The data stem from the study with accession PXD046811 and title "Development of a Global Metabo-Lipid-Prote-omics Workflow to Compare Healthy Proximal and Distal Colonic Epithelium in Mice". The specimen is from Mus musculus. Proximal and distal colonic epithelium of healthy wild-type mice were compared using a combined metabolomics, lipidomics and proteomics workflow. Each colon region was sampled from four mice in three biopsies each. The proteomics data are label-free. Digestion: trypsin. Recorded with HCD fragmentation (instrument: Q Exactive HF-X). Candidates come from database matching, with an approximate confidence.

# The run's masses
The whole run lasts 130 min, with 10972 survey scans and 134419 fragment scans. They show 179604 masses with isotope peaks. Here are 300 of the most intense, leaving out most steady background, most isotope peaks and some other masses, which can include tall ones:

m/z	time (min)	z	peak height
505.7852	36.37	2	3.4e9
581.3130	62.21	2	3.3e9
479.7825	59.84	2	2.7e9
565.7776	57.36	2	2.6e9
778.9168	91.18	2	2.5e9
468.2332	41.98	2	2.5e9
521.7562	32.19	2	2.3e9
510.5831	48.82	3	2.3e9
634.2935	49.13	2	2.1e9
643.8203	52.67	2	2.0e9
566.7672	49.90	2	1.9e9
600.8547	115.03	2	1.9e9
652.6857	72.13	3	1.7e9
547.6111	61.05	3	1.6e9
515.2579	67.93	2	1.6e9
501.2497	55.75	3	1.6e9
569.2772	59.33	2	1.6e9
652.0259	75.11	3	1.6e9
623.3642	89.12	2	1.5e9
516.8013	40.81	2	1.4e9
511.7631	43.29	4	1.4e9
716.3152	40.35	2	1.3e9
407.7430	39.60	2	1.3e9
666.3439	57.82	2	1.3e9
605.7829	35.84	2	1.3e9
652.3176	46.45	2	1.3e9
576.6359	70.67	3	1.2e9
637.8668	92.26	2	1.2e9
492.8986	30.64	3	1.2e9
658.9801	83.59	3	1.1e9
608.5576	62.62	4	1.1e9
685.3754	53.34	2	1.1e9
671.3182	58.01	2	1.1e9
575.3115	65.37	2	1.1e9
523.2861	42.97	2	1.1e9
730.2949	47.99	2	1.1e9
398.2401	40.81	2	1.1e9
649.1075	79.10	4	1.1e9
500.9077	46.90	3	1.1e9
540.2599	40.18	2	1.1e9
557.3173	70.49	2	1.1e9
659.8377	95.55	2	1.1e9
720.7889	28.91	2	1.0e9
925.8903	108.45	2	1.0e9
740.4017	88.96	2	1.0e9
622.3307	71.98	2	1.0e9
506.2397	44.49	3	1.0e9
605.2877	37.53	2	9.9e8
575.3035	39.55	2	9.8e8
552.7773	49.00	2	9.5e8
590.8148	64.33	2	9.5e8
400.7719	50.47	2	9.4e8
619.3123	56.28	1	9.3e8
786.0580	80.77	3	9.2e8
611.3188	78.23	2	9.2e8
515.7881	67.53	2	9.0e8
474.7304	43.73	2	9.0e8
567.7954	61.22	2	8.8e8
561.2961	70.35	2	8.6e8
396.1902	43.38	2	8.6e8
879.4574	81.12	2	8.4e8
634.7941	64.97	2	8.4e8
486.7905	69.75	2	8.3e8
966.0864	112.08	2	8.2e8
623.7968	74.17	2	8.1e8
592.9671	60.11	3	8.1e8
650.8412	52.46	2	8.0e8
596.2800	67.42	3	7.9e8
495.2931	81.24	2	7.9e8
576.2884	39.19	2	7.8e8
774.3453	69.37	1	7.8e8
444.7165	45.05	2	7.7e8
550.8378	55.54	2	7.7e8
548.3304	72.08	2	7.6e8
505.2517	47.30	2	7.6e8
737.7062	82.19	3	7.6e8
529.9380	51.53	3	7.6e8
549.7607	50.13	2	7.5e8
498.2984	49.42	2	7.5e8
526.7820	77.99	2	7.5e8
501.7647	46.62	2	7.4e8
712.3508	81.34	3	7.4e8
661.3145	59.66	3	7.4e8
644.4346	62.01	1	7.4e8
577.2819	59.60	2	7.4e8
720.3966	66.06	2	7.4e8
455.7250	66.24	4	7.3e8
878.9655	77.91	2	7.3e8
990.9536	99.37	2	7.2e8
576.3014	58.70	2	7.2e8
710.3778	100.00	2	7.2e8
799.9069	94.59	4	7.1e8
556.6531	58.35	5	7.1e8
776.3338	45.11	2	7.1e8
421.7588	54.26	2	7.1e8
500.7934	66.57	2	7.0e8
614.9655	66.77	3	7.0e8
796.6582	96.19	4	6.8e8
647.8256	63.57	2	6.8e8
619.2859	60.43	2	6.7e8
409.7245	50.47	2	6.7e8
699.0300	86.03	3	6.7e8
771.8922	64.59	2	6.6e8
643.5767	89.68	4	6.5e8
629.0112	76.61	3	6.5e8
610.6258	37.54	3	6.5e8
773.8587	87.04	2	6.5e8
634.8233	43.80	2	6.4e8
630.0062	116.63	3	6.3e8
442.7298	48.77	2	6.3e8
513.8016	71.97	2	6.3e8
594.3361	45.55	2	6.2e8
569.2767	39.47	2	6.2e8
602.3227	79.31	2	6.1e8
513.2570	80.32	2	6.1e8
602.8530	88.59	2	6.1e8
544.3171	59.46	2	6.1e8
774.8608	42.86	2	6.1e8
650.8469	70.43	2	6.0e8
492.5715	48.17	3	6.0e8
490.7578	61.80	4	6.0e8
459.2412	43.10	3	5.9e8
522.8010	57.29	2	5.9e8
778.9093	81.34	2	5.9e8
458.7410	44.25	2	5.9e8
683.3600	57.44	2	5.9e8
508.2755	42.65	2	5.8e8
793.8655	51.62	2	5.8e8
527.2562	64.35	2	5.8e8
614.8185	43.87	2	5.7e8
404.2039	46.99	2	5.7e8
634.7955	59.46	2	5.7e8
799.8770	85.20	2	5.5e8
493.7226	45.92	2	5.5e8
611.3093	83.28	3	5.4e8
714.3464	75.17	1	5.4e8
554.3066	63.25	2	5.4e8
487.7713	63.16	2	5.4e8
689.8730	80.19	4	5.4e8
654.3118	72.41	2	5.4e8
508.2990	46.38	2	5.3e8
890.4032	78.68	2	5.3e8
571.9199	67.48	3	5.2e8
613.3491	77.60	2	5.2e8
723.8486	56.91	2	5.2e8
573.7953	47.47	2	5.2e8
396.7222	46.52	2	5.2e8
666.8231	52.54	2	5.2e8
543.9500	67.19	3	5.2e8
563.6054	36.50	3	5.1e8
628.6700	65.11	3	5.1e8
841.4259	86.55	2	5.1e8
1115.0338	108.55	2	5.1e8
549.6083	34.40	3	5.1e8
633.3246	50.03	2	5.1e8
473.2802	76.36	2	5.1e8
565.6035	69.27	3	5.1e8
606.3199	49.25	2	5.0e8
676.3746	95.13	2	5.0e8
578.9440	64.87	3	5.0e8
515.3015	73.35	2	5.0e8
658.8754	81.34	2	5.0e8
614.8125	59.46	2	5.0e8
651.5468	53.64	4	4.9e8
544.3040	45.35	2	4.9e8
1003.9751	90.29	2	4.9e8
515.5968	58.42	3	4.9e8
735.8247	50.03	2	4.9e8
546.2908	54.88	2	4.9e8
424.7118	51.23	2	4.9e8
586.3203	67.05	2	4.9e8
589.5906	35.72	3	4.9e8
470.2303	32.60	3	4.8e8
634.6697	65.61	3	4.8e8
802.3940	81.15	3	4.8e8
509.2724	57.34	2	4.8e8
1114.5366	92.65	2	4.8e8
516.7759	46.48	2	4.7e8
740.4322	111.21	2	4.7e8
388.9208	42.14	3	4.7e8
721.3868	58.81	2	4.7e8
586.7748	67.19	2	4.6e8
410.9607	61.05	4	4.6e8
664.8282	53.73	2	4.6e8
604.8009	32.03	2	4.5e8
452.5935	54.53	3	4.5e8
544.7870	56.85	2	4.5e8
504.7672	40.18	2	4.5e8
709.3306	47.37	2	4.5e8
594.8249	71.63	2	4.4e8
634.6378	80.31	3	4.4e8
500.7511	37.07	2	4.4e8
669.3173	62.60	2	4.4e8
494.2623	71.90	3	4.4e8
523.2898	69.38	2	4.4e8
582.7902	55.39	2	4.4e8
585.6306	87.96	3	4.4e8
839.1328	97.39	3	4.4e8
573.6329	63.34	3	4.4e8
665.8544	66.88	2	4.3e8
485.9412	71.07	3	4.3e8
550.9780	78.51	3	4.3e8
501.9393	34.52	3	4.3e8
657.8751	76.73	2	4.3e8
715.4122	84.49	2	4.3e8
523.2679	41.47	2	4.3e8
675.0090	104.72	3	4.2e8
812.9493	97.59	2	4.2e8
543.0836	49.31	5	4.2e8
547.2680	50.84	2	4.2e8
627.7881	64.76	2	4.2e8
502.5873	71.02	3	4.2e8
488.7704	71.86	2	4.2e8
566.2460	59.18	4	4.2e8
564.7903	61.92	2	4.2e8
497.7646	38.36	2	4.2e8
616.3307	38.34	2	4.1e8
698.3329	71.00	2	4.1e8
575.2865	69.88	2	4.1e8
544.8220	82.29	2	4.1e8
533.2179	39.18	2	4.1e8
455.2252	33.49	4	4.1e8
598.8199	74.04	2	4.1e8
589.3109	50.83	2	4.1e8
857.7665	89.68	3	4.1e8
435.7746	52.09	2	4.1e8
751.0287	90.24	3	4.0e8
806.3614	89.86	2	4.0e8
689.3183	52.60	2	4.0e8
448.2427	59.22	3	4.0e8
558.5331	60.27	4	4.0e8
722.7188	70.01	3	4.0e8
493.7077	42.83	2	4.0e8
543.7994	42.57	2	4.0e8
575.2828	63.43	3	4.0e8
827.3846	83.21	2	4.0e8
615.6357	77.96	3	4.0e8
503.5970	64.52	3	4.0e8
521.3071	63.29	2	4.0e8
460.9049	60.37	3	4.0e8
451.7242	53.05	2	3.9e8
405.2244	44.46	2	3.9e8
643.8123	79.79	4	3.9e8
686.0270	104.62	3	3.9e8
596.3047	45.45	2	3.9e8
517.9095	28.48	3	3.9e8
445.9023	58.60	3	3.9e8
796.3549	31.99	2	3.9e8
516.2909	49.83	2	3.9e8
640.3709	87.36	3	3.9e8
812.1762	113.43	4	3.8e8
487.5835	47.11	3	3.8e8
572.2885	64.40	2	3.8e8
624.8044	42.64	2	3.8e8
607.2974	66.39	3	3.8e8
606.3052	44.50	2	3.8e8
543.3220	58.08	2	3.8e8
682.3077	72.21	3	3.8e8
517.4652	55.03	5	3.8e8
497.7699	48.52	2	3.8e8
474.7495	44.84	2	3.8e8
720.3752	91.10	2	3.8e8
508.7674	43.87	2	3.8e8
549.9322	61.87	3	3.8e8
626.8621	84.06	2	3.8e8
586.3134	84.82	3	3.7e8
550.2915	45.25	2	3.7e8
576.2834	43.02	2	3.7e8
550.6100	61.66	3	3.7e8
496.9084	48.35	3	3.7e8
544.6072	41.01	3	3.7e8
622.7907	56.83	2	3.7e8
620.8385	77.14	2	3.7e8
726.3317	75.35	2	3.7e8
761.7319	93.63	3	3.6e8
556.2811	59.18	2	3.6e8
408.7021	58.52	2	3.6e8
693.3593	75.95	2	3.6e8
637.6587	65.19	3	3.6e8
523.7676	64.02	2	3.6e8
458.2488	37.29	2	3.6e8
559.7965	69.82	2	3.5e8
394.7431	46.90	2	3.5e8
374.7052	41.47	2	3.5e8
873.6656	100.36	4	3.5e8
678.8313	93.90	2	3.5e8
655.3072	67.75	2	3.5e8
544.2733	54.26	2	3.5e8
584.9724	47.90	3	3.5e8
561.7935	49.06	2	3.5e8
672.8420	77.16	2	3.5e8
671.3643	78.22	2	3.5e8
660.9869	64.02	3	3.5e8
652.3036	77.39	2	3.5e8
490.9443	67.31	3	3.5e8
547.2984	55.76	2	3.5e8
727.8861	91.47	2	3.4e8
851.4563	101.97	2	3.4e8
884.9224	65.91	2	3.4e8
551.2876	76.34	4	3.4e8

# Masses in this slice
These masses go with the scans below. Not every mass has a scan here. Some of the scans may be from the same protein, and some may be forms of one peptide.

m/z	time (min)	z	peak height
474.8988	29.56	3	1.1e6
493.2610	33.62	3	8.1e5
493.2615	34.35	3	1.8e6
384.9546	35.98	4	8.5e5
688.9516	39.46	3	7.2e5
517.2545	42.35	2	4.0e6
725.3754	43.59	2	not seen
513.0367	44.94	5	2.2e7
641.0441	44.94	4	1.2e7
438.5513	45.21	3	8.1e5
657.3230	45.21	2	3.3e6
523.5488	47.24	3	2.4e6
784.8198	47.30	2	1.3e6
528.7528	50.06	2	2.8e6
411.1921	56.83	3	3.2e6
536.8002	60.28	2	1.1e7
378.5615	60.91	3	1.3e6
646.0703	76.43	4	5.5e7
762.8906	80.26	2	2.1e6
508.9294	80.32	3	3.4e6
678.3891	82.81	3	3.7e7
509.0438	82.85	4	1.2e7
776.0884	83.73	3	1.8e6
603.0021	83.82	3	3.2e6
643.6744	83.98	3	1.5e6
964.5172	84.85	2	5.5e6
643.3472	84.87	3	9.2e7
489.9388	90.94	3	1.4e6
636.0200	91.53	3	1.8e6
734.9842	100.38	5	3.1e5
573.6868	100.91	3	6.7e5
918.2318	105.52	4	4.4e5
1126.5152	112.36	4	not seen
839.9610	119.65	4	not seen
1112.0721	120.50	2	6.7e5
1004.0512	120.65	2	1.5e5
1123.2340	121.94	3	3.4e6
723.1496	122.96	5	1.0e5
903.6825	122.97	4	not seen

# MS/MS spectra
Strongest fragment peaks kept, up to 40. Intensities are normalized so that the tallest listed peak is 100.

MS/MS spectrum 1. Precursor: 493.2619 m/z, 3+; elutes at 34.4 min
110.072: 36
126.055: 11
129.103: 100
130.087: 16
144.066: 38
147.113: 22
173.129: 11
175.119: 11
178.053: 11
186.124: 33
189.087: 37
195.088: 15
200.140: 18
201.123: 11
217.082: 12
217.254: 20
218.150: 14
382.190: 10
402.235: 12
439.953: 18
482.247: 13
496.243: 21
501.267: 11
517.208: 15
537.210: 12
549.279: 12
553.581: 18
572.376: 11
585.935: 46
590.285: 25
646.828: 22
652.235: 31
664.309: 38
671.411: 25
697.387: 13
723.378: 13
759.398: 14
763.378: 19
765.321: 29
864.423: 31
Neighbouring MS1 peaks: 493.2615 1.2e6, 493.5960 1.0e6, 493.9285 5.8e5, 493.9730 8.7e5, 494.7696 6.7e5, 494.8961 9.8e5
Interpretation: GKIN(+0.98)SITVDNC(+57.02)KK [0.95]
Source protein: Adenylyl cyclase-associated protein 1 (Cap1, P40124)
Fragment matches: 129.103 y1-18, 130.087 y1-17, 147.113 y1, 186.124 b2, 382.190 y6(2+), 501.267 b5, 549.279 y4, 590.285 y10(2+), 646.828 y11(2+), 664.309 y5, 697.387 b7-18, 763.378 y6, 864.423 y7

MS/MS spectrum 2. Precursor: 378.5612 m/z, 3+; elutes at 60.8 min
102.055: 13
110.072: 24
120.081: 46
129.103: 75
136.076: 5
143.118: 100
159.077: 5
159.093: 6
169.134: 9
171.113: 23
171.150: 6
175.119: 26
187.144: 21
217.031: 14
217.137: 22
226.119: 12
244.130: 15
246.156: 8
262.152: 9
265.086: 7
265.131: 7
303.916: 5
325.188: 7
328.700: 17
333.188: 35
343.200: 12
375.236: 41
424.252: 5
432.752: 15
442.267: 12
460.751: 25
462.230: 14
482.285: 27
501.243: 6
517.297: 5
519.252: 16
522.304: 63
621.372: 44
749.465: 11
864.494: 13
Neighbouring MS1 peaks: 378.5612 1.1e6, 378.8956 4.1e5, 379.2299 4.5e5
Interpretation: AVVDKVFLSR [0.99]
Source protein: ATP-binding cassette sub-family D member 3 (Abcd3, P55096)
Fragment matches: 120.081 immonium F, 143.118 a2, 171.113 b2, 175.119 y1, 244.130 int. DK, 262.152 y2, 343.200 int. VDK, 375.236 y3, 432.752 y7(2+), 442.267 int. VVDK, 482.285 y8(2+), 522.304 y4, 621.372 y5, 749.465 y6, 864.494 y7

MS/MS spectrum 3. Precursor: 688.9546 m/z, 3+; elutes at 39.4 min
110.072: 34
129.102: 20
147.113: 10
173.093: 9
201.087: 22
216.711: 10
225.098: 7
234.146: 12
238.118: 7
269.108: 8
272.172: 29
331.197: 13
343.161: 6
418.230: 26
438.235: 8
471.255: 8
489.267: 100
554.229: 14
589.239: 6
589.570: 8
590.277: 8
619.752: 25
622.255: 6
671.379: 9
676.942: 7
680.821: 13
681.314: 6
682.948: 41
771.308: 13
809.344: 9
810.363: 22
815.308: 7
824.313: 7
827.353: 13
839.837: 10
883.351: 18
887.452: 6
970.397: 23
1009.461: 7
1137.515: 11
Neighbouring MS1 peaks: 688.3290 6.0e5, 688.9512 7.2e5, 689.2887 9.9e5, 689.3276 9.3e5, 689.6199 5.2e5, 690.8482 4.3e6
Interpretation: EAVSHTSDMHC(+57.02)GYGDSPSK [0.99]
Source protein: Adenylyl cyclase-associated protein 1 (Cap1, P40124)
Fragment matches: 110.072 immonium H, 129.102 y1-18, 147.113 y1, 173.093 a2, 201.087 b2, 225.098 int. SH, 234.146 y2, 269.108 int. MH, 331.197 y3, 418.230 y4, 554.229 y10(2+), 589.239 y16(3+), 589.570 y16(3+) iso1, 590.277 y6, 619.752 y11(2+), 622.255 y17(3+), 682.948 precursor-18(3+), 771.308 y14(2+), 809.344 b8-18, 810.363 y8, 815.308 b15-18(2+), 824.313 b15(2+), 827.353 b8, 839.837 y15(2+), 883.351 y16(2+), 970.397 y9

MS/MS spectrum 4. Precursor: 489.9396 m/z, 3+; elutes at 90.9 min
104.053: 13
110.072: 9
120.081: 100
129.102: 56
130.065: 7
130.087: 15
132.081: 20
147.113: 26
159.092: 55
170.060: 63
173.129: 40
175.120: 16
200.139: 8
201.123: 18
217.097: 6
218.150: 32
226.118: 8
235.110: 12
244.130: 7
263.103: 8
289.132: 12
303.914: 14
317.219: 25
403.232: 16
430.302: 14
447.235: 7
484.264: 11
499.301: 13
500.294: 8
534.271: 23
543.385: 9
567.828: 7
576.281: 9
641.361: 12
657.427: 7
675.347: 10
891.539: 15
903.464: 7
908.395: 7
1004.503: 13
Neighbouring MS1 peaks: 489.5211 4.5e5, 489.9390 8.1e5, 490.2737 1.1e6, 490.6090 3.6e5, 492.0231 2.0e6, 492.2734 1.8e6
Interpretation: WFDKSFNLIVAK [0.99]
Source protein: Carnitine O-palmitoyltransferase 2, mitochondrial (Cpt2, P52825)
Fragment matches: 120.081 immonium F, 129.102 y1-18, 130.087 y1-17, 147.113 y1, 159.092 immonium W, 200.139 y2-18, 201.123 y2-17, 217.097 int. SF-18, 218.150 y2, 235.110 int. SF, 244.130 int. DK, 263.103 int. FD, 317.219 y3, 430.302 y4, 484.264 precursor-17(3+), 543.385 y5, 567.828 y10(2+), 641.361 y11(2+), 657.427 y6, 891.539 y8, 908.395 b7-17

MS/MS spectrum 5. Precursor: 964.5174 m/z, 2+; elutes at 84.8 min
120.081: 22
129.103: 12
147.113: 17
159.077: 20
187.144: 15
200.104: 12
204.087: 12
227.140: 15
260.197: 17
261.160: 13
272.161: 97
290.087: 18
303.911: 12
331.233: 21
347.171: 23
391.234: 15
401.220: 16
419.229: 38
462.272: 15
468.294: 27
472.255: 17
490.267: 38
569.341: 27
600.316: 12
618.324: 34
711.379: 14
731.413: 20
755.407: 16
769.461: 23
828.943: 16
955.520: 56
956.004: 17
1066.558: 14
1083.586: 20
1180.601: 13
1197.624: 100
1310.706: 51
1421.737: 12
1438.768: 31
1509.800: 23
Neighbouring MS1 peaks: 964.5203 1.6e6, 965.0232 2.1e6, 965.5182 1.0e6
Interpretation: SALFAQINQGESITHALK [0.99]
Source protein: Adenylyl cyclase-associated protein 1 (Cap1, P40124)
Fragment matches: 120.081 immonium F, 129.103 y1-18, 147.113 y1, 159.077 b2, 200.104 int. AQ, 260.197 y2, 261.160 int. LF, 272.161 b3, 331.233 y3, 347.171 int. FAQ, 391.234 a4, 401.220 b4-18, 419.229 b4, 462.272 a5, 468.294 y4, 472.255 b5-18, 490.267 b5, 569.341 y5, 600.316 b6-18, 618.324 b6, 711.379 y13-17(2+), 731.413 b7, 755.407 y14(2+), 769.461 y7, 828.943 y15(2+), 955.520 y9, 956.004 precursor-17(2+), 1066.558 y10-17, 1083.586 y10, 1180.601 y11-17, 1197.624 y11, 1310.706 y12, 1421.737 y13-17, 1438.768 y13, 1509.800 y14

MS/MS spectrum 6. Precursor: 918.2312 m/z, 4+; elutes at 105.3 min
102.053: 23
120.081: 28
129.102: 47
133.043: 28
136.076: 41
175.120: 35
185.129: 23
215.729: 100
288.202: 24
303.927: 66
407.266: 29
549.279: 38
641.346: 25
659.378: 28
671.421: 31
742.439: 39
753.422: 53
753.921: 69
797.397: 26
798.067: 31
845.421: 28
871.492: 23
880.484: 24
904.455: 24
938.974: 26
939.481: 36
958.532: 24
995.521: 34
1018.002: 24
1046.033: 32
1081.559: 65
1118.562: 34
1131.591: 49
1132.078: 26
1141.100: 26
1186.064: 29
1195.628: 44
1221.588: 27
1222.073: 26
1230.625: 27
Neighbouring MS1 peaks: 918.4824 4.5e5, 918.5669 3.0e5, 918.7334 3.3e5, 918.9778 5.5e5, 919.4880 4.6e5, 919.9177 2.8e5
Interpretation: QSKPVTTPEEIAQVATISANGDKDIGNIISDAMKK [0.60]
Source protein: 60 kDa heat shock protein, mitochondrial (Hspd1, P63038), if the peptide is right
Fragment matches: 129.102 y1-18, 549.279 b10(2+), 641.346 b12(2+), 938.974 y18(2+), 939.481 y18(2+) iso1, 995.521 y19(2+), 1046.033 y20(2+), 1081.559 y21(2+), 1230.625 y24(2+)

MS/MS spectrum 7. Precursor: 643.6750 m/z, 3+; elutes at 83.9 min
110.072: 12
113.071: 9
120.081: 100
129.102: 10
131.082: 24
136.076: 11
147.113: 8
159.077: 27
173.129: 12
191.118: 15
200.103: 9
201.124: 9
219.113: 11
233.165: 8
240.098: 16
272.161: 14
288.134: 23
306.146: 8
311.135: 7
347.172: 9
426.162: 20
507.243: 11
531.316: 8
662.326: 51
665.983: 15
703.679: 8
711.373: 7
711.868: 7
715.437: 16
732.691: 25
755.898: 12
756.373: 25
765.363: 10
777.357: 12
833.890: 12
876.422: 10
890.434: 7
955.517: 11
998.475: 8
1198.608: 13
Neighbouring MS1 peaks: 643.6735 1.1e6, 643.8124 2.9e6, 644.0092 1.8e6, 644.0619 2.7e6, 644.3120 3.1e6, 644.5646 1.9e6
Against scan 5, this peptide measures about 0.98 Da heavier. Recurring here: that scan's b2, b3, y1 and y9. Moved by the same mass, divided by the ion's charge: scan 5's y11 to 1198.608, y14(2+) to 755.898.
Interpretation: SALFAQIN(+0.98)QGESITHALK [0.75]; alternatively SALFAQINQ(+0.98)GESITHALK [0.10]
Source protein: Adenylyl cyclase-associated protein 1 (Cap1, P40124)
Fragment matches (top candidate): 110.072 immonium H, 120.081 immonium F, 129.102 y1-18, 131.082 a2, 147.113 y1, 159.077 b2, 272.161 b3, 347.172 int. FAQ, 711.373 y13-18(2+), 711.868 y13-17(2+), 755.898 y14(2+), 955.517 y9, 1198.608 y11

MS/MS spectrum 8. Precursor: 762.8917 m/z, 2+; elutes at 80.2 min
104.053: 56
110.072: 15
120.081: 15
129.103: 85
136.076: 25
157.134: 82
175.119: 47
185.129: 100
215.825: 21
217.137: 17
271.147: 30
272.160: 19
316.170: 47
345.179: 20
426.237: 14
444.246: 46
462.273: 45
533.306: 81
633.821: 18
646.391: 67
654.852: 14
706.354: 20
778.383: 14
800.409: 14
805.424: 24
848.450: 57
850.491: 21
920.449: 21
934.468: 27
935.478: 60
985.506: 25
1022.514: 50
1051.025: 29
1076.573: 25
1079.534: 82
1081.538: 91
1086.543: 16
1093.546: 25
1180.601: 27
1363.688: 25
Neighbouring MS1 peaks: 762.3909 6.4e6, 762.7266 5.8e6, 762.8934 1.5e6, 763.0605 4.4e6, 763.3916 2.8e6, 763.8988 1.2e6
Interpretation: TDKVFEVMLATDR [0.99]
Source protein: Protein-L-isoaspartate(D-aspartate) O-methyltransferase (Pcmt1, P23506)
Fragment matches: 104.053 immonium M, 120.081 immonium F, 175.119 y1, 345.179 b3, 426.237 b4-18, 444.246 b4, 654.852 y11(2+), 706.354 y6, 805.424 y7, 934.468 y8, 1081.538 y9, 1180.601 y10
Looks chimeric with: LAMLQEHVGNLGSSSDLASTVR/3 at m/z 762.39, with 185.129 b2, 316.170 b3, 533.306 y5, 646.391 y6, 848.450 y8, 935.478 y9, 1022.514 y10, 1079.534 y11, 1093.546 b10, 1363.688 y14

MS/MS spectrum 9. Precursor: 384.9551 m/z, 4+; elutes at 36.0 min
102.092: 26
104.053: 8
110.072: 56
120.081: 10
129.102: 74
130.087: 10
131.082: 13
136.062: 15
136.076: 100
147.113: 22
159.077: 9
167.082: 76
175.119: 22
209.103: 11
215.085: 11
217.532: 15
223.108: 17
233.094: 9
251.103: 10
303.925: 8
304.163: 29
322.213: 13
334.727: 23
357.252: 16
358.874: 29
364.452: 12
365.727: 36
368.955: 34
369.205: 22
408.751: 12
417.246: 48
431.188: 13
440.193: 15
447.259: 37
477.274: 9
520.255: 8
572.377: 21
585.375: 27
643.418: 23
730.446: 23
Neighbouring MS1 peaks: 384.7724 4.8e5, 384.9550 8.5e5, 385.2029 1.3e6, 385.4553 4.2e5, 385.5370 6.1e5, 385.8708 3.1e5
Interpretation: HAEM(+15.99)VHTGLKLER [0.99]
Source protein: Adenylyl cyclase-associated protein 1 (Cap1, P40124)
Fragment matches: 104.053 immonium M, 110.072 immonium H, 175.119 y1, 209.103 b2, 304.163 y2, 368.955 precursor-64(4+), 369.205 precursor-64(4+) iso1, 408.751 y7(2+), 417.246 y3, 431.188 b8-18(2+), 440.193 b8(2+), 520.255 b5-64
Looks chimeric with: EMYSASKPLK/3 at m/z 385.20, with 147.113 y1, 357.252 y3, 572.377 y5, 643.418 y6, 730.446 y7

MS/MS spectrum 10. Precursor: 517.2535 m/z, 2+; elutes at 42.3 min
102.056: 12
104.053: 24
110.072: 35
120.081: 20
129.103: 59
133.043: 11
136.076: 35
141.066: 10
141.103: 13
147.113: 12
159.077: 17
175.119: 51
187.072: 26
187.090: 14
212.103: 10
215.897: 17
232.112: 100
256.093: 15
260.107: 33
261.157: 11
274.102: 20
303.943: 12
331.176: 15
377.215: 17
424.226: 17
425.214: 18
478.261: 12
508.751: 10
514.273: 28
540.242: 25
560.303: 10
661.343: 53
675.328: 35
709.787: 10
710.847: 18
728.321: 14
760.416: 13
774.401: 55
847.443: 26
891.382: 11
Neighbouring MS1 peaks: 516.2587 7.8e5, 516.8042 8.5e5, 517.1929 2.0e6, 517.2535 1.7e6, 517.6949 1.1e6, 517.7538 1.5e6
Interpretation: C(+57.02)VVDVEANK [0.99]
Source protein: Kinesin family member 13B (Kif13b, A0A286YCV9)
Fragment matches: 102.056 immonium E, 129.103 y1-18, 133.043 a1, 147.113 y1, 232.112 a2, 260.107 b2, 261.157 y2, 560.303 y5, 675.328 y6, 774.401 y7

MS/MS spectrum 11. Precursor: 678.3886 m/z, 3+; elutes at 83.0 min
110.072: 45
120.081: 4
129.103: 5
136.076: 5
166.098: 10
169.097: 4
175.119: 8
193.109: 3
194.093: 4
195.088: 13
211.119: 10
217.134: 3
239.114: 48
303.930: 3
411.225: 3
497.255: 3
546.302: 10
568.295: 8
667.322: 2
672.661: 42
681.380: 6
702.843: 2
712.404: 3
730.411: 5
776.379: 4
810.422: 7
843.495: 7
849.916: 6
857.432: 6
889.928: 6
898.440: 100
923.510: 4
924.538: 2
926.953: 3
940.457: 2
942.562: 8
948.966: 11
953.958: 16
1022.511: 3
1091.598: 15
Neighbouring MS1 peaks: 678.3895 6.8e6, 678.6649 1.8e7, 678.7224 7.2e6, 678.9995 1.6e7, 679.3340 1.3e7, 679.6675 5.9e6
Interpretation: KISSVQSIVPALEIANAHR [0.99]
Source protein: 60 kDa heat shock protein, mitochondrial (Hspd1, P63038)
Fragment matches: 110.072 immonium H, 175.119 y1, 411.225 int. PALE, 497.255 y4, 546.302 y10(2+), 568.295 y5, 681.380 y6, 712.404 b7-18, 730.411 b7, 810.422 y7, 843.495 b8, 923.510 y8, 942.562 b9, 1091.598 y10

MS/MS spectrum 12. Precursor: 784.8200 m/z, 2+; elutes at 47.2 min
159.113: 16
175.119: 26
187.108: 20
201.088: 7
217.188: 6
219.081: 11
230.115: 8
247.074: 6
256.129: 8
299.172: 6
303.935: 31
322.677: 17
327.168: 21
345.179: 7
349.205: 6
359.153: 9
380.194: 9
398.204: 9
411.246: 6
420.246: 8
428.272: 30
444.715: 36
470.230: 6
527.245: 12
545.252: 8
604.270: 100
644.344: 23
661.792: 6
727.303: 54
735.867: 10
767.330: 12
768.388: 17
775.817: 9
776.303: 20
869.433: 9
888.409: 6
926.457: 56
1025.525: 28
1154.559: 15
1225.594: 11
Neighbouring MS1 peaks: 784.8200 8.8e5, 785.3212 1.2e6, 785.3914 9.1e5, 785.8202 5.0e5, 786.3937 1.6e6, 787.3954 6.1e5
Interpretation: DMDGFDEDSEPRR [0.99]
Source protein: 45 kDa calcium-binding protein (Sdf4, Q61112)
Fragment matches: 175.119 y1, 219.081 a2, 247.074 b2, 380.194 y6(2+), 411.246 y3-17, 428.272 y3, 444.715 y7(2+), 604.270 y10(2+), 644.344 y5, 661.792 y11(2+), 727.303 y12(2+), 775.817 precursor-18(2+), 776.303 precursor-17(2+), 888.409 y7

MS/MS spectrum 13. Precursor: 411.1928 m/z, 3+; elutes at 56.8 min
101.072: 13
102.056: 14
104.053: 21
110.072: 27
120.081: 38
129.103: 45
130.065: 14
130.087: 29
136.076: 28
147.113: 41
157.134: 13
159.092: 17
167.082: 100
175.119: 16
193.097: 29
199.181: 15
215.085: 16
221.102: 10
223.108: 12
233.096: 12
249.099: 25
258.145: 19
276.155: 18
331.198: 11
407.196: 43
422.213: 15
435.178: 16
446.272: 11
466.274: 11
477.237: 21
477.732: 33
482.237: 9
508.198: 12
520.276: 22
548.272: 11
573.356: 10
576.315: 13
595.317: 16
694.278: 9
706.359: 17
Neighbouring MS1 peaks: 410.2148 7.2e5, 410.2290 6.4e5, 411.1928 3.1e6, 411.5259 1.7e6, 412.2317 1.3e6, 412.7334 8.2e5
Interpretation: EMQHWIMEK [0.99]
Source protein: 45 kDa calcium-binding protein (Sdf4, Q61112)
Fragment matches: 101.072 immonium Q, 102.056 a1, 104.053 immonium M, 110.072 immonium H, 129.103 y1-18, 130.087 y1-17, 147.113 y1, 159.092 immonium W, 233.096 a2, 258.145 y2-18, 276.155 y2, 407.196 y3, 422.213 y6(2+), 477.237 y7-18(2+), 477.732 y7-17(2+), 508.198 b4-18, 520.276 y4, 694.278 b5-18, 706.359 y5

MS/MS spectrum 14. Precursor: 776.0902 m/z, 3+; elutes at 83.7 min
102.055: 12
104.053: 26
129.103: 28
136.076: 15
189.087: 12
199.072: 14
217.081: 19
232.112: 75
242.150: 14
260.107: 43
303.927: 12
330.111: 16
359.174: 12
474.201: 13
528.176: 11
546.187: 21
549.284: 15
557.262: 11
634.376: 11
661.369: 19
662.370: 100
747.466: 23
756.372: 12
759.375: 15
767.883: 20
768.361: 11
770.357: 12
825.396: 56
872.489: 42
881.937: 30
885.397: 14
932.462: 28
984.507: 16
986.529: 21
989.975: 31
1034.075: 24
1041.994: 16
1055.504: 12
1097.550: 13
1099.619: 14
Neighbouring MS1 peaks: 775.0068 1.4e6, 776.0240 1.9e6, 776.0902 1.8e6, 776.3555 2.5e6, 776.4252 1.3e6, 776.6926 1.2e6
Interpretation: C(+57.02)VVDVEANKVILNPVNTNLSK [0.90]
Source protein: Kinesin family member 13B (Kif13b, A0A286YCV9)
Fragment matches: 102.055 immonium E, 129.103 y1-18, 232.112 a2, 260.107 b2, 359.174 b3, 474.201 b4, 872.489 y8, 986.529 y9, 1034.075 y19(2+), 1097.550 b10-17, 1099.619 y10

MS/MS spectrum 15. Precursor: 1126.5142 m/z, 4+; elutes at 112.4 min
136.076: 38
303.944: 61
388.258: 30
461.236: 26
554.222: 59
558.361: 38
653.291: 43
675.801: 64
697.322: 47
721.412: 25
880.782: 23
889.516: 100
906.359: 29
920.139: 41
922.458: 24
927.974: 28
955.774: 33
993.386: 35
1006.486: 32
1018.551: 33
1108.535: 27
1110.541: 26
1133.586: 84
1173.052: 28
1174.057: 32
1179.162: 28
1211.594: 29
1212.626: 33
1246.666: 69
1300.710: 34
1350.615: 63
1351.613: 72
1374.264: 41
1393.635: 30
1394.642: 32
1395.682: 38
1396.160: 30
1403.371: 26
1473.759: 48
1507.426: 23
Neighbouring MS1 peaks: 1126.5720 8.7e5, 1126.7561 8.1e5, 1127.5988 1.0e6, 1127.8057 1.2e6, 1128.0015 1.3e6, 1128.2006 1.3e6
Interpretation: KKEFEELIDSNHDGIVTMEELENYMDPMNEYNALNEAK [0.60]
Source protein: 45 kDa calcium-binding protein (Sdf4, Q61112), if the peptide is right
Fragment matches: 136.076 immonium Y, 461.236 y4, 697.322 y12(2+), 922.458 y8, 927.974 b16(2+), 1108.535 b19(2+), 1173.052 b20(2+), 1393.635 y12, 1394.642 y12 iso1
Looks chimeric with: SLSQSFENLLDEPAYGLIQK/2 at m/z 1126.58, with 388.258 y3, 558.361 y5, 889.516 y8, 1006.486 b9, 1018.551 y9, 1133.586 y10, 1246.666 y11

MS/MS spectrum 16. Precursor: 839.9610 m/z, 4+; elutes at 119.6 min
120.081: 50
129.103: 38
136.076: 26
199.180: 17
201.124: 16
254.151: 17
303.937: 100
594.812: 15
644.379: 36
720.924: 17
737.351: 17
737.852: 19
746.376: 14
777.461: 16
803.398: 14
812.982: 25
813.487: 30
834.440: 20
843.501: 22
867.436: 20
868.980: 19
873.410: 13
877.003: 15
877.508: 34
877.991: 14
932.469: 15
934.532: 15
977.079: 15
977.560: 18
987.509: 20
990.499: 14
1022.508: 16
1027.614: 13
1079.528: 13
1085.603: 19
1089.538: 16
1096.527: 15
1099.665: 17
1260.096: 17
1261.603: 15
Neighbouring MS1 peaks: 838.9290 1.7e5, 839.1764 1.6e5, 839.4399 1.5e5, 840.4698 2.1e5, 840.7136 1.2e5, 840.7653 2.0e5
Interpretation: GSKFFNHLSAVSESIQALGWVALAAKPGPFVK [0.90]
Source protein: Adenylyl cyclase-associated protein 1 (Cap1, P40124)
Fragment matches: 120.081 immonium F, 129.103 y1-18, 594.812 b11(2+), 644.379 y6, 720.924 y14(2+), 737.351 b14-18(2+), 737.852 b14-17(2+), 746.376 b14(2+), 777.461 y15(2+), 812.982 y16(2+), 813.487 y16(2+) iso1, 843.501 y8, 877.003 y17(2+), 977.079 y19(2+), 987.509 b19(2+), 1027.614 y10, 1089.538 b10

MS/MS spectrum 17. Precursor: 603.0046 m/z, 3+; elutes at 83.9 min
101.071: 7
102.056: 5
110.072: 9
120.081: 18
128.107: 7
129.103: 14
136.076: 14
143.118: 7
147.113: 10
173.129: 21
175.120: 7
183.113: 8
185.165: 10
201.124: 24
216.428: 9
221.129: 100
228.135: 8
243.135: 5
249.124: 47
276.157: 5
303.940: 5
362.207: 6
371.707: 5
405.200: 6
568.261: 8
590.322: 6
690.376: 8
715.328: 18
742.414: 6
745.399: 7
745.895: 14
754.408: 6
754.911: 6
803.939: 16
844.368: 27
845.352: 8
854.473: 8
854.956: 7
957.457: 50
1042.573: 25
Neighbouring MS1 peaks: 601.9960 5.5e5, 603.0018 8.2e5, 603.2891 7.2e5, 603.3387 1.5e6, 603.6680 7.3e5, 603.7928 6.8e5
Interpretation: VTVQLSHPADMQLVLR [0.90]
Source protein: Kinesin family member 13B (Kif13b, A0A286YCV9)
Fragment matches: 101.071 immonium Q, 110.072 immonium H, 173.129 a2, 175.120 y1, 183.113 b2-18, 201.124 b2, 590.322 y10(2+), 690.376 y12(2+), 745.399 y13-18(2+), 745.895 y13-17(2+), 754.408 y13(2+), 754.911 y13(2+) iso1, 803.939 y14(2+), 854.473 y15(2+), 1042.573 y9
Looks chimeric with: TFLEFYEEK/2 at m/z 603.29, with 147.113 y1, 249.124 b2, 276.157 y2, 362.207 b3, 405.200 y3, 568.261 y4, 715.328 y5, 844.368 y6, 957.457 y7

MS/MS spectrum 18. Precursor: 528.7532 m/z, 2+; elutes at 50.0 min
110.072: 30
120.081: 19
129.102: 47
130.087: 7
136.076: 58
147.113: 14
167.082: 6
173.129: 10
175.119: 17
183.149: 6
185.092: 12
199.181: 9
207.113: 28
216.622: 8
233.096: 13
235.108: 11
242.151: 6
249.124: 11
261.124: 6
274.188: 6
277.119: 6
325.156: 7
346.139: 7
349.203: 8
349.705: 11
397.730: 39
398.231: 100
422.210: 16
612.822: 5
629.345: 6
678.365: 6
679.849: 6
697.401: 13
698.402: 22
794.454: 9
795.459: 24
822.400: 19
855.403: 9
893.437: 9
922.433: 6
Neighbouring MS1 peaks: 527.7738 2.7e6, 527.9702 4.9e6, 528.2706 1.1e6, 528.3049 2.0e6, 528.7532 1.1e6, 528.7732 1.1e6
Interpretation: YAGQEDVFK [0.90]
Source protein: Kinesin family member 13B (Kif13b, A0A286YCV9)
Fragment matches: 120.081 immonium F, 129.102 y1-18, 130.087 y1-17, 136.076 immonium Y, 147.113 y1, 207.113 a2, 235.108 b2, 822.400 y7, 893.437 y8

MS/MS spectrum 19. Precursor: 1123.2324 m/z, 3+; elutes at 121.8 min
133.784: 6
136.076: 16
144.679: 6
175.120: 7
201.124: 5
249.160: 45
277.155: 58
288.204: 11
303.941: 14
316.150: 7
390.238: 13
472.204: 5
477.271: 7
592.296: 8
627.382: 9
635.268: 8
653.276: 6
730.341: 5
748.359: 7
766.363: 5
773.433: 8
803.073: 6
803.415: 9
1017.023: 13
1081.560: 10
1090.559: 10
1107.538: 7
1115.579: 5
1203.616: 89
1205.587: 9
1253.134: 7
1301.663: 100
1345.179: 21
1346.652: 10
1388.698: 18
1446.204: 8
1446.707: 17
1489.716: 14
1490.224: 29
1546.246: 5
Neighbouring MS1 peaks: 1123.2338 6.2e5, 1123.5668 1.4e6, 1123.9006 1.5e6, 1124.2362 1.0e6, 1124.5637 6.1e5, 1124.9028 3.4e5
Interpretation: YILSDSSPVPEFPLAYLTSENRDVWAELR [0.90]
Source protein: Carnitine O-palmitoyltransferase 2, mitochondrial (Cpt2, P52825)
Fragment matches: 136.076 immonium Y, 175.120 y1, 201.124 int. LS, 249.160 a2, 277.155 b2, 288.204 y2, 316.150 int. LSD, 390.238 b3, 477.271 b4, 592.296 b5, 748.359 b7-18, 766.363 b7, 773.433 y6, 1017.023 y17(2+), 1081.560 y18-18(2+), 1090.559 y18(2+), 1203.616 y20(2+), 1253.134 y21(2+), 1301.663 y22(2+), 1345.179 y23(2+), 1388.698 y24(2+), 1446.204 y25(2+), 1446.707 y25(2+) iso1, 1489.716 y26(2+), 1490.224 y26(2+) iso1, 1546.246 y27(2+)

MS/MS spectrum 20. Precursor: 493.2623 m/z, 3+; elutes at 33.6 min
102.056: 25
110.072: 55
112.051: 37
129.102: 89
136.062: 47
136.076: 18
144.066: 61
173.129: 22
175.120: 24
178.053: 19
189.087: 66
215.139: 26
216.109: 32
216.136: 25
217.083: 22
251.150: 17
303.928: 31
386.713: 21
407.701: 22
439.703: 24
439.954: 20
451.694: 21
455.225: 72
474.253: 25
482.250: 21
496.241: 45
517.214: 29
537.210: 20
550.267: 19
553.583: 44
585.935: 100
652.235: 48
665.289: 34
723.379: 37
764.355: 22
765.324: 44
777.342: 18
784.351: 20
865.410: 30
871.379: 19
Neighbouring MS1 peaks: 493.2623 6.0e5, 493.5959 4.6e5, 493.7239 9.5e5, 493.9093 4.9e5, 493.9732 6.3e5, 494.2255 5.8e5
Interpretation: GKINSITVDN(+0.98)C(+57.02)KK [0.75]
Source protein: Adenylyl cyclase-associated protein 1 (Cap1, P40124), if the peptide is right
Fragment matches: 129.102 y1-18, 474.253 y12(3+), 550.267 y4, 665.289 y5, 764.355 y6, 865.410 y7

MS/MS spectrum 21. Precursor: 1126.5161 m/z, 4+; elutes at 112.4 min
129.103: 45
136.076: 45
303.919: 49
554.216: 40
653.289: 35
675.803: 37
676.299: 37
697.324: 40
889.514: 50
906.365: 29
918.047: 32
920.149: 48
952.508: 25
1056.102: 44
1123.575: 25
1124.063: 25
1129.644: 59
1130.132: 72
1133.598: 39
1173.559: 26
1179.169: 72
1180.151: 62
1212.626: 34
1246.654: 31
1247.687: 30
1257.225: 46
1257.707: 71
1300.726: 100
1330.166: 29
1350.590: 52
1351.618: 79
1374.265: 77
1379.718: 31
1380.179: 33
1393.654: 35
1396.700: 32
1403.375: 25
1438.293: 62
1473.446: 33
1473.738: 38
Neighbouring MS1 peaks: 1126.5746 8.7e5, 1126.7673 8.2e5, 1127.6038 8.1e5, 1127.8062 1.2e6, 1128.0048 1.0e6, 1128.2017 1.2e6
Interpretation: KKEFEELIDSNHDGIVTMEELENYMDPMNEYNALNEAK [0.60]
Source protein: 45 kDa calcium-binding protein (Sdf4, Q61112), if the peptide is right
Fragment matches: 129.103 b2(2+), 136.076 immonium Y, 697.324 y12(2+), 1393.654 y12

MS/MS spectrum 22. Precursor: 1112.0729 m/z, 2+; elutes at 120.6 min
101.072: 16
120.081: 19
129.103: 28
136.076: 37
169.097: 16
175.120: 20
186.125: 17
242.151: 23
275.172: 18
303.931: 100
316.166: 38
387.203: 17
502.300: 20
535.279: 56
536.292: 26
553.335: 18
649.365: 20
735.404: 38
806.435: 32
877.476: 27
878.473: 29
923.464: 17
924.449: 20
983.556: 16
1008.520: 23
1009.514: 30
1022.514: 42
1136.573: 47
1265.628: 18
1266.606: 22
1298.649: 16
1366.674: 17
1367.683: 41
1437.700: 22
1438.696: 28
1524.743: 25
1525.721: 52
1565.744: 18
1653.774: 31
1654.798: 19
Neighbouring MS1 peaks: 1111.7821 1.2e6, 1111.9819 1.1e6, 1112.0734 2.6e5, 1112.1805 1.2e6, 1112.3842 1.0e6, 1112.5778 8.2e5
Interpretation: GLVSTLQSATEQMAATVSSSVR [0.99]
Source protein: Enhancer of mRNA-decapping protein 4 (Edc4, Q3UJB9)
Fragment matches: 101.072 immonium Q, 175.120 y1, 535.279 y5, 553.335 b6-18, 735.404 y7, 806.435 y8, 877.476 y9, 878.473 y9 iso1, 1008.520 y10, 1136.573 y11, 1265.628 y12, 1366.674 y13, 1437.700 y14, 1438.696 y14 iso1, 1524.743 y15

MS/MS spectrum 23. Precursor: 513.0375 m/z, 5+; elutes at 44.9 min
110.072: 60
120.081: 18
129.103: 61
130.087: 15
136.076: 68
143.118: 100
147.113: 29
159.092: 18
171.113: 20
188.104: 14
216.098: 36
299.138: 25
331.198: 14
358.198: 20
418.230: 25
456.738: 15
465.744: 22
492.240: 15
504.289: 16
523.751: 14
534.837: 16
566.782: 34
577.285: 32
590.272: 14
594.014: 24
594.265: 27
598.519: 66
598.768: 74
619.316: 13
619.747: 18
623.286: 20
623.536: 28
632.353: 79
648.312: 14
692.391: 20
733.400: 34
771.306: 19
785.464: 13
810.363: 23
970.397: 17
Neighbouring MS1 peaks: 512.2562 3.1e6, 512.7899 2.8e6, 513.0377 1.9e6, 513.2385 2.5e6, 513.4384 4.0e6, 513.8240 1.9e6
Against scan 3, the neutral mass is about 496.31 Da heavier. Shared peaks include that scan's y1, y3, y4, y8, y9, y11(2+) and y14(2+).
Interpretation: AVGRLEAVSHTSDMHC(+57.02)GYGDSPSK [0.90]
Source protein: Adenylyl cyclase-associated protein 1 (Cap1, P40124)
Fragment matches: 110.072 immonium H, 129.103 y1-18, 130.087 y1-17, 136.076 immonium Y, 143.118 a2, 147.113 y1, 171.113 b2, 331.198 y3, 418.230 y4, 619.747 y11(2+), 771.306 y14(2+), 810.363 y8, 970.397 y9

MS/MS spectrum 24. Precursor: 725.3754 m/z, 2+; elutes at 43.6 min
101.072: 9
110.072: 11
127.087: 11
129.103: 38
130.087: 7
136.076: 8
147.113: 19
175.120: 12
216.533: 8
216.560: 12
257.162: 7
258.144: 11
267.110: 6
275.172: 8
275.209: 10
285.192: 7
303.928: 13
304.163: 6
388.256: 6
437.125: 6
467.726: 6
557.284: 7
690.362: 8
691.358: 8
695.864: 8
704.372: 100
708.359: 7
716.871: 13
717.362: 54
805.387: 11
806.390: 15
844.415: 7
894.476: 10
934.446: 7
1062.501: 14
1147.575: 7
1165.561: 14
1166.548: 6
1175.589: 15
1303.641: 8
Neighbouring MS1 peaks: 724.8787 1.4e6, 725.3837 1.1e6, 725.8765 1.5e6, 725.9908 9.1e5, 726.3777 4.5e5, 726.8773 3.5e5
Interpretation: RQEYLDQ(+0.98)QLQK [0.90]; alternatively RQEYLDQQ(+0.98)LQK [0.10]
Source protein: Kinesin family member 13B (Kif13b, A0A286YCV9)
Fragment matches (top candidate): 101.072 immonium Q, 129.103 y1-18, 130.087 y1-17, 136.076 immonium Y, 147.113 y1, 257.162 y2-18, 258.144 y2-17, 275.172 y2, 388.256 y3, 467.726 b7(2+), 690.362 b5, 716.871 precursor-17(2+), 805.387 b6, 934.446 b7, 1062.501 b8, 1147.575 y9-18, 1165.561 y9, 1175.589 b9, 1303.641 b10

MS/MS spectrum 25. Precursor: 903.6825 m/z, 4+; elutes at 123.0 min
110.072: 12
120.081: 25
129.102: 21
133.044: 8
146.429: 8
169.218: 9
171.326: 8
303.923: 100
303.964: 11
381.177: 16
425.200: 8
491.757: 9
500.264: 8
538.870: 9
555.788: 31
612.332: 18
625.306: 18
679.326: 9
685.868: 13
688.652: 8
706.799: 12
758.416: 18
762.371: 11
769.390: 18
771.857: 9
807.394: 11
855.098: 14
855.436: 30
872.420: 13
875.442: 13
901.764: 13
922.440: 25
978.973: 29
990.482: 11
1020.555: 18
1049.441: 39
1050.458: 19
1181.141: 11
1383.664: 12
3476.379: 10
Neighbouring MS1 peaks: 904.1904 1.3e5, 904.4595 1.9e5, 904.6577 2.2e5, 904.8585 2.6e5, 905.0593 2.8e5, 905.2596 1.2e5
Interpretation: DRWYQADNPPADLLLTEDEFLSFLHPEHSR [0.90]
Source protein: 45 kDa calcium-binding protein (Sdf4, Q61112)
Fragment matches: 110.072 immonium H, 120.081 immonium F, 381.177 int. PPAD, 625.306 y5, 706.799 b12-17(2+), 762.371 y6, 771.857 b13(2+), 807.394 y13(2+), 855.098 y22(3+), 855.436 y22(3+) iso1, 875.442 y7, 922.440 y15(2+), 978.973 y16(2+), 1049.441 b8

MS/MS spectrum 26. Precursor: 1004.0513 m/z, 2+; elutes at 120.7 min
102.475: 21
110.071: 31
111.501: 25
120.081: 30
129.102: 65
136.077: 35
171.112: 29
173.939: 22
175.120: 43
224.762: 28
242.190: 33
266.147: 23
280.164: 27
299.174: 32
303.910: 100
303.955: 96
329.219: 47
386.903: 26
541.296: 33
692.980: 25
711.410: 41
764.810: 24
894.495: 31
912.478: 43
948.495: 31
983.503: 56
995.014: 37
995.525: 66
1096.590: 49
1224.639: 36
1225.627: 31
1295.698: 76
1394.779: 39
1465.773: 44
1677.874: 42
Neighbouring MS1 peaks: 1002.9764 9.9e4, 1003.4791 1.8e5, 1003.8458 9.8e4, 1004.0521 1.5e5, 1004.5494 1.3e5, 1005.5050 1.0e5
Interpretation: KLSPDAVAQLAFQMAFLR at M+1 [0.99]
Source protein: Carnitine O-palmitoyltransferase 2, mitochondrial (Cpt2, P52825)
Fragment matches: 120.081 immonium F, 171.112 int. AV, 175.120 y1, 242.190 b2, 299.174 int. VAQ, 329.219 b3, 541.296 b5, 711.410 b7, 912.478 y7, 983.503 y8, 1096.590 y9, 1224.639 y10, 1295.698 y11, 1394.779 y12, 1465.773 y13, 1677.874 y15

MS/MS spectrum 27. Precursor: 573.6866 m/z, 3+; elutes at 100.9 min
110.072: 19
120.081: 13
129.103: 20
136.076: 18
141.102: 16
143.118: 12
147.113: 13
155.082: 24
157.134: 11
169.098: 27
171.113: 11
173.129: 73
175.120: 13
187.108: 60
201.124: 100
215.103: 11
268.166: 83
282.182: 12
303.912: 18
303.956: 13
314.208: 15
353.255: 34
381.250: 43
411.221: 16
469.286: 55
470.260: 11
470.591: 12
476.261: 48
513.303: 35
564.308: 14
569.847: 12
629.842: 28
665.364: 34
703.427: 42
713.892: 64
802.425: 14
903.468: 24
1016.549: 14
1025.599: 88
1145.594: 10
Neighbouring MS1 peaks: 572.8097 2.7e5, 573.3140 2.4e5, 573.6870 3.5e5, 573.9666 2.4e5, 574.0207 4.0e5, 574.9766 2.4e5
Interpretation: SLLPGLLPGPADKLISK [0.90]
Source protein: Enhancer of mRNA-decapping protein 4 (Edc4, Q3UJB9)
Fragment matches: 129.103 y1-18, 147.113 y1, 173.129 a2, 201.124 b2, 268.166 int. LPG, 314.208 b3, 381.250 int. LLPG, 469.286 y14(3+), 513.303 y10(2+), 569.847 y11(2+), 1025.599 y10

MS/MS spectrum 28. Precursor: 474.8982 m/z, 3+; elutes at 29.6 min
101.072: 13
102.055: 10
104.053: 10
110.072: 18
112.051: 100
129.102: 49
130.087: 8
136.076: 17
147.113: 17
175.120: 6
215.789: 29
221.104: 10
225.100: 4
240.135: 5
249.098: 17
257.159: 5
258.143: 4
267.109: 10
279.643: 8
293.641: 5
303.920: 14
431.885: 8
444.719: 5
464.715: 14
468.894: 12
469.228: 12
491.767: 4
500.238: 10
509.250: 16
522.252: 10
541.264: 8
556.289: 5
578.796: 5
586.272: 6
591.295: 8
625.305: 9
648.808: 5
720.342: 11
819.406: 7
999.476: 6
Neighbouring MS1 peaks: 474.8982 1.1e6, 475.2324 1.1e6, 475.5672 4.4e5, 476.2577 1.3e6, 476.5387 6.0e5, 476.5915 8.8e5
Interpretation: EHISHVENAMQK [0.99]
Source protein: Thioredoxin domain-containing protein 11 (Txndc11, Q8K2W3)
Fragment matches: 101.072 immonium Q, 102.055 a1, 104.053 immonium M, 110.072 immonium H, 129.102 y1-18, 130.087 y1-17, 147.113 y1, 225.100 int. SH, 249.098 b2-18, 258.143 y2-17, 267.109 b2, 293.641 b5-18(2+), 431.885 y11(3+), 464.715 b8-18(2+), 468.894 precursor-18(3+), 469.228 precursor-17(3+), 500.238 b9-18(2+), 509.250 b9(2+), 522.252 y9(2+), 578.796 y10(2+), 586.272 b5-18, 591.295 y5, 720.342 y6, 819.406 y7, 999.476 b9-18

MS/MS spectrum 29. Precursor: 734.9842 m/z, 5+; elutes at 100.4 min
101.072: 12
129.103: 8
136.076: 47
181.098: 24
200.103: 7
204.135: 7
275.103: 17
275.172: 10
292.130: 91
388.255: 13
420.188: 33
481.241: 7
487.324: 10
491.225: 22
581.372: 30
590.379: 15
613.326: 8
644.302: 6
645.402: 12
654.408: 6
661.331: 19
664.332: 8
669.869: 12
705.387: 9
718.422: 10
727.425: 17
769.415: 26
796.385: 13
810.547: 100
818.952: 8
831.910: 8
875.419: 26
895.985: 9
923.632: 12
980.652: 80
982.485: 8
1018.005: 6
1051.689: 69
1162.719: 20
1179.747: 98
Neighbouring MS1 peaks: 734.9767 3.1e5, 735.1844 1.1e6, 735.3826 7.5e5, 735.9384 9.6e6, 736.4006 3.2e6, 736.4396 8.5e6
Interpretation: KQSKPVTTPEEIAQVATISAN(+0.98)GDKDIGNIISDAMK [0.65]; alternatively KQSKPVTTPEEIAQVATISANGDKDIGN(+0.98)IISDAMK [0.15]
Source protein: 60 kDa heat shock protein, mitochondrial (Hspd1, P63038), if the peptide is right
Fragment matches (top candidate): 101.072 immonium Q, 129.103 y1-18, 613.326 b11(2+), 664.332 y6, 669.869 b12(2+), 705.387 b13(2+), 769.415 b14(2+), 796.385 y15(2+), 818.952 b15(2+), 831.910 y16(2+), 875.419 y17(2+), 895.985 b17-18(2+), 982.485 y19(2+), 1018.005 y20(2+)

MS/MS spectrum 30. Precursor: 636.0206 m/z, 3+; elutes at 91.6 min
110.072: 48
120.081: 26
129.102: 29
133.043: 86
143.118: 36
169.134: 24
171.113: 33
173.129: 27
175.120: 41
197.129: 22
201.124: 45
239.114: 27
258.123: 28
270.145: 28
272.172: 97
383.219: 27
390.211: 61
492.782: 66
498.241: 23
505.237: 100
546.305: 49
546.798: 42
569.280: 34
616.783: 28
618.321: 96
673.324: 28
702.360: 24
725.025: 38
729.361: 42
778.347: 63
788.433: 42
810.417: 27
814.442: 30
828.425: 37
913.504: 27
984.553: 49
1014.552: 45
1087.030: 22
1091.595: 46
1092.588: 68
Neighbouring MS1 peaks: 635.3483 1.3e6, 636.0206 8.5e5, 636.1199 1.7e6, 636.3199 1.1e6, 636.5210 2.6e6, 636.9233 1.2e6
Interpretation: ISSVQSIVPALEIAN(+0.98)AHR [0.40]
Source protein: 60 kDa heat shock protein, mitochondrial (Hspd1, P63038), if the peptide is right
Fragment matches: 110.072 immonium H, 173.129 a2, 175.120 y1, 201.124 b2, 270.145 b3-18, 383.219 y3, 498.241 y4, 546.798 y10(2+), 569.280 y5, 1092.588 y10

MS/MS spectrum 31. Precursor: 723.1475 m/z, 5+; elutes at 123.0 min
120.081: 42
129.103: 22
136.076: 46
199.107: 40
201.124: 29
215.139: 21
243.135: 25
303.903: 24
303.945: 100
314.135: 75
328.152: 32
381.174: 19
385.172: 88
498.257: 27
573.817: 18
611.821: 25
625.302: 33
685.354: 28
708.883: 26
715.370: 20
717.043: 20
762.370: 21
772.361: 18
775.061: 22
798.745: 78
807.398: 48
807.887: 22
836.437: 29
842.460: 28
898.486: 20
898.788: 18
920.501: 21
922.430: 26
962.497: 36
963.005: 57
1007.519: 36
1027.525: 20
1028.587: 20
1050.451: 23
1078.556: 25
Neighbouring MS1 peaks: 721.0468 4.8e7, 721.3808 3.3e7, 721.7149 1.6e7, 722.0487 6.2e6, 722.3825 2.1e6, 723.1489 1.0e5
The same neutral mass as scan 25, at another charge and at about the same time. The peaks in common include that scan's y5, y6, y13(2+) and y15(2+).
Interpretation: DRWYQADNPPADLLLTEDEFLSFLHPEHSR [0.60]
Source protein: 45 kDa calcium-binding protein (Sdf4, Q61112), if the peptide is right
Fragment matches: 120.081 immonium F, 136.076 immonium Y, 381.174 int. PPAD, 611.821 y10(2+), 625.302 y5, 685.354 y11(2+), 762.370 y6, 807.398 y13(2+), 922.430 y15(2+)

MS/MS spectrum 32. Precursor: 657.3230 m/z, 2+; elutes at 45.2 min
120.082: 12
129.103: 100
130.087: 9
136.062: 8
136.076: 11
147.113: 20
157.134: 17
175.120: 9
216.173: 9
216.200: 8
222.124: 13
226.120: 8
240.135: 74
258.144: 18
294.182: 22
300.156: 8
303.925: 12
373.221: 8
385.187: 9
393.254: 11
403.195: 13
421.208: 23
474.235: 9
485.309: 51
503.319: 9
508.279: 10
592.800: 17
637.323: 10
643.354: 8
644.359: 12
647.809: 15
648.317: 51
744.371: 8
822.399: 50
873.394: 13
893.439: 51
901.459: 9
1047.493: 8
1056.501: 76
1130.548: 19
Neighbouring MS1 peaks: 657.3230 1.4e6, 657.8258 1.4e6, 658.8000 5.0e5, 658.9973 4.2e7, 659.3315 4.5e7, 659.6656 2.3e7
Compared with scan 18, the neutral mass is about 257.14 Da heavier. Recurring here: scan 18's y1, y7 and y8.
Interpretation: EKYAGQEDVFK [0.99]
Source protein: Kinesin family member 13B (Kif13b, A0A286YCV9)
Fragment matches: 120.082 immonium F, 129.103 y1-18, 130.087 y1-17, 136.076 immonium Y, 147.113 y1, 240.135 b2-18, 258.144 b2, 294.182 y2, 393.254 y3, 403.195 b3-18, 421.208 b3, 474.235 b4-18, 508.279 y4, 592.800 y10(2+), 637.323 y5, 648.317 precursor-18(2+), 822.399 y7, 893.439 y8, 1056.501 y9

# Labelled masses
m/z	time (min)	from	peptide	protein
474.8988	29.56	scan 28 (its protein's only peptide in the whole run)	EHISHVENAMQK	Txndc11 (rests on one peptide)
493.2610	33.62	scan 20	GKINSITVDN(+0.98)C(+57.02)KK (uncertain)	Cap1, if the peptide is right
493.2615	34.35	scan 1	GKIN(+0.98)SITVDNC(+57.02)KK	Cap1
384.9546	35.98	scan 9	HAEM(+15.99)VHTGLKLER	Cap1
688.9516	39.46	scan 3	EAVSHTSDMHC(+57.02)GYGDSPSK	Cap1
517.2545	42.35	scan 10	C(+57.02)VVDVEANK	Kif13b
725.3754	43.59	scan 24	RQEYLDQ(+0.98)QLQK (site uncertain)	Kif13b
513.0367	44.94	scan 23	AVGRLEAVSHTSDMHC(+57.02)GYGDSPSK	Cap1
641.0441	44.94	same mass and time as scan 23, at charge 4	AVGRLEAVSHTSDMHC(+57.02)GYGDSPSK	Cap1
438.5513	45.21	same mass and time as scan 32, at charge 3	EKYAGQEDVFK	Kif13b
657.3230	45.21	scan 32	EKYAGQEDVFK	Kif13b
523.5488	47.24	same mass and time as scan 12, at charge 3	DMDGFDEDSEPRR	Sdf4
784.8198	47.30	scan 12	DMDGFDEDSEPRR	Sdf4
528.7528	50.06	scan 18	YAGQEDVFK	Kif13b
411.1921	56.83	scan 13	EMQHWIMEK	Sdf4
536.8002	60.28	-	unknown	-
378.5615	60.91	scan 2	AVVDKVFLSR	Abcd3
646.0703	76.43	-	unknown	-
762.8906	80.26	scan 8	TDKVFEVMLATDR	Pcmt1
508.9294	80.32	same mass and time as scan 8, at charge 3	TDKVFEVMLATDR	Pcmt1
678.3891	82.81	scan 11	KISSVQSIVPALEIANAHR	Hspd1
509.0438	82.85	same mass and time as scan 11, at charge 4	KISSVQSIVPALEIANAHR	Hspd1
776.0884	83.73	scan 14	C(+57.02)VVDVEANKVILNPVNTNLSK	Kif13b
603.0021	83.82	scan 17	VTVQLSHPADMQLVLR	Kif13b
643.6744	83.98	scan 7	SALFAQIN(+0.98)QGESITHALK (site uncertain)	Cap1
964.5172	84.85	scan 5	SALFAQINQGESITHALK	Cap1
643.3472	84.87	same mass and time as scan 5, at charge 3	SALFAQINQGESITHALK	Cap1
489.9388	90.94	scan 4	WFDKSFNLIVAK	Cpt2
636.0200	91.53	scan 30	ISSVQSIVPALEIAN(+0.98)AHR (only a guess)	Hspd1, if the peptide is right
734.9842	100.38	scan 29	KQSKPVTTPEEIAQVATISAN(+0.98)GDKDIGNIISDAMK (uncertain)	Hspd1, if the peptide is right
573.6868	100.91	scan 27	SLLPGLLPGPADKLISK	Edc4
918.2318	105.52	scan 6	QSKPVTTPEEIAQVATISANGDKDIGNIISDAMKK (uncertain)	Hspd1, if the peptide is right
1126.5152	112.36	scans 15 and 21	KKEFEELIDSNHDGIVTMEELENYMDPMNEYNALNEAK (uncertain)	Sdf4, if the peptide is right
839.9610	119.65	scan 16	GSKFFNHLSAVSESIQALGWVALAAKPGPFVK	Cap1
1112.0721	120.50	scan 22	GLVSTLQSATEQMAATVSSSVR	Edc4
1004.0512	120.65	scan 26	KLSPDAVAQLAFQMAFLR at M+1	Cpt2
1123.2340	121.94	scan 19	YILSDSSPVPEFPLAYLTSENRDVWAELR	Cpt2
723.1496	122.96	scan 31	DRWYQADNPPADLLLTEDEFLSFLHPEHSR (uncertain)	Sdf4, if the peptide is right
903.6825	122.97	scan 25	DRWYQADNPPADLLLTEDEFLSFLHPEHSR	Sdf4

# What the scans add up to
- Scans 1, 3, 5, 7, 9, 16 and 23: 6 peptides of Adenylyl cyclase-associated protein 1 (Cap1, P40124). These scans cover residues 14-37, 71-83, 123-154, 254-271 and 364-376 of its 474 residues. Scan 20 may belong here too.
- Scans 4, 19 and 26: 3 peptides of Carnitine O-palmitoyltransferase 2, mitochondrial (Cpt2, P52825). These scans cover residues 275-303, 351-362 and 460-477 of its 658 residues.
- Scans 10, 14, 17, 18, 24 and 32: 6 peptides of Kinesin family member 13B (Kif13b, A0A286YCV9). These scans cover residues 26-46, 71-81, 1102-1112 and 1252-1267 of its 1847 residues.
- Scans 12, 13 and 25: 3 peptides of 45 kDa calcium-binding protein (Sdf4, Q61112). These scans cover residues 85-97, 121-129 and 201-230 of its 361 residues. Scans 15, 21 and 31 may belong here too.
- Scans 22 and 27: 2 peptides of Enhancer of mRNA-decapping protein 4 (Edc4, Q3UJB9). These scans cover residues 683-699 and 1181-1202 of its 1406 residues.